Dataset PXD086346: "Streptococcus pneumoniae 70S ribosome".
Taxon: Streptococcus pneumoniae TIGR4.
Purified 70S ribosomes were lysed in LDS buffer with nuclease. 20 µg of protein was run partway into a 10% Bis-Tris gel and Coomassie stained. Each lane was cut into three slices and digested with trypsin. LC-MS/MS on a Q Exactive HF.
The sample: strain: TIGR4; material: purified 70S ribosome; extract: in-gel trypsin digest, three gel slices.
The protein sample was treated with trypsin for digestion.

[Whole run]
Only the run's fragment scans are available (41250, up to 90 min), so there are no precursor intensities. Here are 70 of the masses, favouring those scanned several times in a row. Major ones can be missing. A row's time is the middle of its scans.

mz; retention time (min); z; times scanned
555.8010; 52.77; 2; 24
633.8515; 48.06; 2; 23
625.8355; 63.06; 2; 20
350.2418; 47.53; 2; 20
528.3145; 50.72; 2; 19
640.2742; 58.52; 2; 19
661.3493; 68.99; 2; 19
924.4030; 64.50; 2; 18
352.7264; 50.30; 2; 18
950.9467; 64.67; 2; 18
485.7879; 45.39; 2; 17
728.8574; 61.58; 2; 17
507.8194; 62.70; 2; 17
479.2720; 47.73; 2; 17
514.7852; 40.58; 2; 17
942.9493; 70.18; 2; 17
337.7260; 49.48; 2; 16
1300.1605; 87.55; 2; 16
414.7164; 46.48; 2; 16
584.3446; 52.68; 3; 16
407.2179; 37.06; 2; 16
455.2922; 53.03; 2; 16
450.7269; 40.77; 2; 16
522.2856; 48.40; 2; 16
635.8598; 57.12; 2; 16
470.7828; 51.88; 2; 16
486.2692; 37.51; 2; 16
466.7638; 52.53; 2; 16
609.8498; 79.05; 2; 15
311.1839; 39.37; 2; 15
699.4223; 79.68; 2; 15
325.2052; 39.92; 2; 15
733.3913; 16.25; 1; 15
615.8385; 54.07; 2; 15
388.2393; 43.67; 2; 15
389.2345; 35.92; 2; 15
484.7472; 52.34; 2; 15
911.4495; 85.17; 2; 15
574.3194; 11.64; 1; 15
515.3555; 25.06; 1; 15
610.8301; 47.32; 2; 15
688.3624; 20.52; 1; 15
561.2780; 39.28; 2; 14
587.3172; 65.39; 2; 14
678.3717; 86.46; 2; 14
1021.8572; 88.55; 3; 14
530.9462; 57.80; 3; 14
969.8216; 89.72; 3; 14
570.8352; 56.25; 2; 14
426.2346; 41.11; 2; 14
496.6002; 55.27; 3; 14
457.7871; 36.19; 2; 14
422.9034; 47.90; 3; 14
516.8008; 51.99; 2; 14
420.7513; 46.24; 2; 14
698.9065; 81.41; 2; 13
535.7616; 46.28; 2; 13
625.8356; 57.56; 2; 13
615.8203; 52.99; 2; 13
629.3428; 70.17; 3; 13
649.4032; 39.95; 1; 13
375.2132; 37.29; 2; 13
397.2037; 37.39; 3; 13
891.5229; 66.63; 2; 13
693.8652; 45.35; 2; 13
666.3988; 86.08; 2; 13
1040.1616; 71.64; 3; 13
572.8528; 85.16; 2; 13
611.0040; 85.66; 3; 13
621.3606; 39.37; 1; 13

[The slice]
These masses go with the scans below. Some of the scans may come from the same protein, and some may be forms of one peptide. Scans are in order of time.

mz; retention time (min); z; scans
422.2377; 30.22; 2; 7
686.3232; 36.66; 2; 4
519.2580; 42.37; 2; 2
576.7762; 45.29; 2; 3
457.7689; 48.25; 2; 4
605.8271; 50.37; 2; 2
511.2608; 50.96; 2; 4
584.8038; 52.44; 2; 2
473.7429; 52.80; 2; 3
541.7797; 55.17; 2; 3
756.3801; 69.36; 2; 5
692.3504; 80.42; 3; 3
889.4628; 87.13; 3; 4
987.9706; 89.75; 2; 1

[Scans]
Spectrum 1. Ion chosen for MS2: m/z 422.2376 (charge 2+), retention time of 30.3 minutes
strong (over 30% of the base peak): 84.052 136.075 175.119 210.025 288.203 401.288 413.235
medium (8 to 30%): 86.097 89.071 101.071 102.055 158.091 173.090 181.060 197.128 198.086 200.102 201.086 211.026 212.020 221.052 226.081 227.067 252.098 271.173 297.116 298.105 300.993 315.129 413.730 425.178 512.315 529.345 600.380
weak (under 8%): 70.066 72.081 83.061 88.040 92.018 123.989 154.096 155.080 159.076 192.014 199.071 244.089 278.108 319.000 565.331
Suggested sequence: QDAQILR (very strong, 99%)
Matched peaks:
  86.097 immonium L/I
  88.040 immonium D
  101.071 a(1)
  158.091 y(1)-NH3
  175.119 y(1)
  200.102 int(AQ)
  226.081 b(2)-H2O
  227.067 b(2)-NH3
  244.089 b(2)
  271.173 y(2)-NH3
  288.203 y(2)
  297.116 b(3)-H2O
  298.105 b(3)-NH3
  315.129 b(3)
  401.288 y(3)
  413.235 p-H2O(2+)
  413.730 p-NH3(2+)
  425.178 b(4)-H2O
  512.315 y(4)-NH3
  529.345 y(4)
  600.380 y(5)

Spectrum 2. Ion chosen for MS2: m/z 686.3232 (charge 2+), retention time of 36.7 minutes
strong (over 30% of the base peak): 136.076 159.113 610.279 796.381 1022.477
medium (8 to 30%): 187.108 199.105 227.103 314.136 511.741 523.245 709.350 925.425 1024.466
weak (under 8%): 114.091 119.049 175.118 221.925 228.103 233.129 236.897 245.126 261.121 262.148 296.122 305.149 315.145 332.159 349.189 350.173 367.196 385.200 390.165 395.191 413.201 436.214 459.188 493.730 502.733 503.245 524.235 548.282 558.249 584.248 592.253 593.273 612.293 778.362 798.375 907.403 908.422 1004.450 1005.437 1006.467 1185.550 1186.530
Suggested sequence: SVYPESVSSSSSR (very strong, 99%)
Matched peaks:
  136.076 immonium Y
  159.113 a(2)
  175.118 y(1)
  187.108 b(2)
  227.103 int(PE)
  245.126 y(2)-NH3
  262.148 y(2)
  296.122 int(PES-H2O)
  314.136 int(PES)
  332.159 b(3)-H2O
  349.189 y(3)
  350.173 b(3)
  390.165 int(YPE)
  413.201 int(PESV)
  436.214 y(4)
  502.733 y(10)-H2O(2+)
  511.741 y(10)(2+)
  523.245 y(5)
  558.249 b(5)-H2O
  593.273 y(11)(2+)
  610.279 y(6)
  709.350 y(7)
  778.362 y(8)-H2O
  796.381 y(8)
  907.403 y(9)-H2O
  925.425 y(9)
  1004.450 y(10)-H2O
  1022.477 y(10)
  1185.550 y(11)

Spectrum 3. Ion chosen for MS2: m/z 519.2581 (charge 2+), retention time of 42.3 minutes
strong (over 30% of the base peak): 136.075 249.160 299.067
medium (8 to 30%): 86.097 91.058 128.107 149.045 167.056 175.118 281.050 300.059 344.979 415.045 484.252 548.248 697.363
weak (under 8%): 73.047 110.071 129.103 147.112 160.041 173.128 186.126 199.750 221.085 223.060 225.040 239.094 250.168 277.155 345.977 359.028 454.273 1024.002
Suggested sequence: YINVPM[+15.9949]ER (strong, 90%)
Matched peaks:
  86.097 immonium L/I
  136.075 immonium Y
  175.118 y(1)
  249.160 a(2)
  277.155 b(2)
  484.252 y(4)-CH4SO
  548.248 y(4)
  697.363 y(6)-CH4SO

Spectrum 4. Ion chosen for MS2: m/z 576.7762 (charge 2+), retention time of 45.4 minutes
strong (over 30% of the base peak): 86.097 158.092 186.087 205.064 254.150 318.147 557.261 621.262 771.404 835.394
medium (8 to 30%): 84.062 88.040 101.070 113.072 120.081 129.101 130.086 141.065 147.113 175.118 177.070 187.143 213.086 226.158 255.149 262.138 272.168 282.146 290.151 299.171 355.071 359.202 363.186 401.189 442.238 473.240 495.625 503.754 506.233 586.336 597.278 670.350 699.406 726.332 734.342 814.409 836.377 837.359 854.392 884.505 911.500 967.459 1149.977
Suggested sequence: NAIQESFTDK (strong, 90%)
Matched peaks:
  86.097 immonium L/I
  88.040 immonium D
  101.070 immonium Q
  120.081 immonium F
  129.101 y(1)-H2O
  130.086 y(1)-NH3
  147.113 y(1)
  158.092 a(2)
  186.087 b(2)
  262.138 y(2)
  282.146 b(3)-NH3
  299.171 b(3)
  363.186 y(3)
  597.278 y(5)
  726.332 y(6)
  836.377 y(7)-H2O
  837.359 y(7)-NH3
  854.392 y(7)
  967.459 y(8)

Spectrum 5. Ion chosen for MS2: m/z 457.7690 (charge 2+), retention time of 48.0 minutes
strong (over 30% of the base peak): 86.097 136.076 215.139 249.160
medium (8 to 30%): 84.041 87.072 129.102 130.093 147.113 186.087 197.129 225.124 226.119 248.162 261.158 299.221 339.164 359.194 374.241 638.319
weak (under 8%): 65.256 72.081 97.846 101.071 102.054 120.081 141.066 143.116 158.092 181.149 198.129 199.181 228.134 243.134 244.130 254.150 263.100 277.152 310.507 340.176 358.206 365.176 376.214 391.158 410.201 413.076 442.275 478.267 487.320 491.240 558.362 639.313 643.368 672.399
Suggested sequence: ELNAILNK (very strong, 99%)
Matched peaks:
  86.097 immonium L/I
  102.054 a(1)
  129.102 y(1)-H2O
  147.113 y(1)
  215.139 a(2)
  225.124 b(2)-H2O
  243.134 b(2)
  244.130 y(2)-NH3
  261.158 y(2)
  339.164 b(3)-H2O
  374.241 y(3)
  410.201 b(4)-H2O
  487.320 y(4)
  558.362 y(5)
  672.399 y(6)

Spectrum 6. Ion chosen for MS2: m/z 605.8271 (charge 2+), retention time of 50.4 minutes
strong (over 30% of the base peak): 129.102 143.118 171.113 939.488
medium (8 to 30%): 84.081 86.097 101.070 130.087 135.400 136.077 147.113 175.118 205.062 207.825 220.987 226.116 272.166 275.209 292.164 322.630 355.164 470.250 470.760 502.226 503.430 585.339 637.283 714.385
Suggested sequence: GITPQEFYKK (very strong, 99%)
Matched peaks:
  84.081 immonium K-NH3
  86.097 immonium L/I
  101.070 immonium Q
  129.102 y(1)-H2O
  130.087 y(1)-NH3
  136.077 immonium Y
  143.118 a(2)
  147.113 y(1)
  171.113 b(2)
  275.209 y(2)
  292.164 int(YK)
  355.164 int(PQE)
  470.250 y(7)(2+)
  585.339 y(4)
  714.385 y(5)
  939.488 y(7)

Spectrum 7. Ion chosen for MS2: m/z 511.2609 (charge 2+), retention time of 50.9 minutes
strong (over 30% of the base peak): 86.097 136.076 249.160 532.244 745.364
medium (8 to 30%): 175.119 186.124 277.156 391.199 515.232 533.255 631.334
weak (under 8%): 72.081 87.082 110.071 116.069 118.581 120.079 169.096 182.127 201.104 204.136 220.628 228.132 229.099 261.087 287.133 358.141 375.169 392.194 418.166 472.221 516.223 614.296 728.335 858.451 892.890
Suggested sequence: YINVPMER (very strong, 99%)
Matched peaks:
  72.081 immonium V
  86.097 immonium L/I
  136.076 immonium Y
  175.119 y(1)
  201.104 int(PM-CO)
  228.132 int(IN)
  229.099 int(PM)
  249.160 a(2)
  277.156 b(2)
  287.133 y(2)-NH3
  358.141 int(PME)
  391.199 b(3)
  515.232 y(4)-NH3
  614.296 y(5)-NH3
  631.334 y(5)
  728.335 y(6)-NH3
  745.364 y(6)
  858.451 y(7)

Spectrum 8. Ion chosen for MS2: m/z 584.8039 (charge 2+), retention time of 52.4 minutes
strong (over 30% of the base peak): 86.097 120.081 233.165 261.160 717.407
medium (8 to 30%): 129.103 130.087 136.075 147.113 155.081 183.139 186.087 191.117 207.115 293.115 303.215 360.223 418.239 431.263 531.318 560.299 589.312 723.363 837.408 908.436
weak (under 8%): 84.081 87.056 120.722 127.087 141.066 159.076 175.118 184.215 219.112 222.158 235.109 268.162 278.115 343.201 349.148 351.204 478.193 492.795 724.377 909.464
Suggested sequence: LFANYEANVK (very strong, 99%)
Matched peaks:
  84.081 immonium K-NH3
  86.097 immonium L/I
  87.056 immonium N
  120.081 immonium F
  129.103 y(1)-H2O
  130.087 y(1)-NH3
  136.075 immonium Y
  147.113 y(1)
  186.087 int(AN)
  191.117 int(FA-CO)
  219.112 int(FA)
  233.165 a(2)
  261.160 b(2)
  278.115 int(NY)
  293.115 int(YE)
  343.201 y(3)-NH3
  349.148 int(ANY)
  360.223 y(3)
  431.263 y(4)
  478.193 int(ANYE)
  560.299 y(5)
  723.363 y(6)
  837.408 y(7)
  908.436 y(8)

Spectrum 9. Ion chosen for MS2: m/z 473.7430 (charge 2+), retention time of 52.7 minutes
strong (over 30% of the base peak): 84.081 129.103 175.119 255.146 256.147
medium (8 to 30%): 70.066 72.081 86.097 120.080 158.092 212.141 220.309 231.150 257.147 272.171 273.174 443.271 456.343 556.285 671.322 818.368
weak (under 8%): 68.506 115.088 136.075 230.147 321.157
Suggested sequence: KFDFAYR (very strong, 99%)
Matched peaks:
  84.081 immonium K-NH3
  120.080 immonium F
  136.075 immonium Y
  158.092 y(1)-NH3
  175.119 y(1)
  321.157 y(2)-NH3
  556.285 y(4)
  671.322 y(5)
  818.368 y(6)

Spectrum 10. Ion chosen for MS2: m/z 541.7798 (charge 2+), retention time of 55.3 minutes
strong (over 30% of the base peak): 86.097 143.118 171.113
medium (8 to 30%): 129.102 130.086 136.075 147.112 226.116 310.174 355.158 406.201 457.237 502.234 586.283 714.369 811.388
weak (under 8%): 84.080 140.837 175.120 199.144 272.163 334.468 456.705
Against scan 6, the neutral mass is about 128.09 Da lighter. Recurring here: that scan's b(2) and y(1). Shifted by that mass, divided by the ion's charge: that scan's y(4) to 457.237 (y(3) here), y(5) to 586.283 (y(4) here), y(7) to 811.388 (y(6) here), y(7)(2+) to 406.201 (y(6)(2+) here).
Suggested sequence: GITPQEFYK (very strong, 99%)
Matched peaks:
  84.080 immonium K-NH3
  86.097 immonium L/I
  129.102 y(1)-H2O
  130.086 y(1)-NH3
  136.075 immonium Y
  143.118 a(2)
  147.112 y(1)
  171.113 b(2)
  226.116 int(PQ)
  272.163 b(3)
  310.174 y(2)
  355.158 int(PQE)
  406.201 y(6)(2+)
  457.237 y(3)
  586.283 y(4)
  811.388 y(6)

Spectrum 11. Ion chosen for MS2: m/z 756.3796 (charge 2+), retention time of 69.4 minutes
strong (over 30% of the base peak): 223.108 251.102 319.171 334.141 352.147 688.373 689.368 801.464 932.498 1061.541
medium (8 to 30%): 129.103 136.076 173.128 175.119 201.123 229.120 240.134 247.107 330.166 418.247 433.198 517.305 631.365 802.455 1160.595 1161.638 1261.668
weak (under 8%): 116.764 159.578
Suggested sequence: SYTVEMLGNVVGSR (very strong, 99%)
Matched peaks:
  136.076 immonium Y
  173.128 int(TV-CO)
  175.119 y(1)
  201.123 int(TV)
  223.108 a(2)
  229.120 int(VE)
  251.102 b(2)
  319.171 y(3)
  330.166 int(TVE)
  334.141 b(3)-H2O
  352.147 b(3)
  418.247 y(4)
  517.305 y(5)
  688.373 y(7)
  801.464 y(8)
  932.498 y(9)
  1061.541 y(10)
  1160.595 y(11)
  1261.668 y(12)

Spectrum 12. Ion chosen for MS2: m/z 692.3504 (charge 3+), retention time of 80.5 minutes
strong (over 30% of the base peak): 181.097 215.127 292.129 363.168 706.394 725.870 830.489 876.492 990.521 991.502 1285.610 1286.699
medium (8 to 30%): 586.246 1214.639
Suggested sequence: YQAIENAASHNGIFAALER (strong, 90%)
Matched peaks:
  292.129 b(2)
  363.168 b(3)
  706.394 y(6)
  876.492 y(8)
  990.521 y(9)
  1214.639 y(11)

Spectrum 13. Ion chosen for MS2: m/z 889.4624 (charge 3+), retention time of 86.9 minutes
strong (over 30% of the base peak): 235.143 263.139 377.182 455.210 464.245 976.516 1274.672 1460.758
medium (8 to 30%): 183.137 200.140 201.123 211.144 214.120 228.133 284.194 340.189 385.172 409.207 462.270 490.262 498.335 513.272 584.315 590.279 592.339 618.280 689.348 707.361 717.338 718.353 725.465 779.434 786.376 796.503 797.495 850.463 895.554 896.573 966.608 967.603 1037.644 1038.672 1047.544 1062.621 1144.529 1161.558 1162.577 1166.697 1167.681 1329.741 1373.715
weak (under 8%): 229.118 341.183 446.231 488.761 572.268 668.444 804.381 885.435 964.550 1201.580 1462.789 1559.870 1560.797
Suggested sequence: YVNLPLEDYVSVINAPTADKPYGK (very strong, 99%)
Matched peaks:
  200.140 int(NL-CO)
  211.144 int(LP)
  214.120 int(VN)
  228.133 int(NL)
  235.143 a(2)
  263.139 b(2)
  340.189 int(PLE)
  341.183 int(DKP)
  377.182 b(3)
  385.172 int(PTAD)
  455.210 int(PLED)
  462.270 a(4)
  464.245 y(4)
  488.761 y(9)(2+)
  490.262 b(4)
  592.339 y(5)
  618.280 int(PLEDY)
  707.361 y(6)
  717.338 int(PLEDYV)
  976.516 y(9)
  1047.544 y(10)
  1274.672 y(12)
  1373.715 y(13)
  1460.758 y(14)
  1559.870 y(15)
Probable co-eluting peptide: VALYYEAAVAGGIPILR [z=2] - b(3) 284.194, y(4) 498.335, y(6) 668.444, y(7) 725.465, y(8) 796.503, y(10) 966.608, y(11) 1037.644, y(13) 1329.741

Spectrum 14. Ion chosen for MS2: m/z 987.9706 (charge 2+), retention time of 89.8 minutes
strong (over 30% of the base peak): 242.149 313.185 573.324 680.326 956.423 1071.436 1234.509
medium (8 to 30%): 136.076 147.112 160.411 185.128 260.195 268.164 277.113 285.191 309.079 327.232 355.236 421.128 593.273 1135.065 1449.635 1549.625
Suggested sequence: AGILATDVYDFESSMDIK (strong, 90%)
Matched peaks:
  136.076 immonium Y
  147.112 y(1)
  185.128 int(LA)
  242.149 b(3)
  260.195 y(2)
  355.236 b(4)
  680.326 y(6)
  956.423 y(8)
  1234.509 y(10)

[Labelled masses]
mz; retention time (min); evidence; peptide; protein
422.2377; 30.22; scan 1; QDAQILR; pepC
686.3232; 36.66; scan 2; SVYPESVSSSSSR; pepC
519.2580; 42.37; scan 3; YINVPM[+15.9949]ER; pepC
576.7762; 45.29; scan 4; NAIQESFTDK; pepC
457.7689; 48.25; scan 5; ELNAILNK; pepC
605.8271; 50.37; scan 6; GITPQEFYKK; pepC
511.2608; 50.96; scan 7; YINVPMER; pepC
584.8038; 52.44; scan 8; LFANYEANVK; pepC
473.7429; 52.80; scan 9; KFDFAYR; pepC
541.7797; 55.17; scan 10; GITPQEFYK; pepC
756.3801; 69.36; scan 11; SYTVEMLGNVVGSR; pepC
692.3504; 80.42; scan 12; YQAIENAASHNGIFAALER; pepC
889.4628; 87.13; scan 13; YVNLPLEDYVSVINAPTADKPYGK; pepC
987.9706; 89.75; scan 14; AGILATDVYDFESSMDIK; pepC

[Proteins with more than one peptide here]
- Scans 1, 2, 3, 4, 5, 6, 7, 8, 9, 10, 11, 12, 13 and 14: 13 peptides of Aminopeptidase (pepC, A0A0H2UNE1). These scans cover residues 2-40, 157-177, 181-187, 224-230, 241-288, 292-299 and 328-345 of its 444 residues.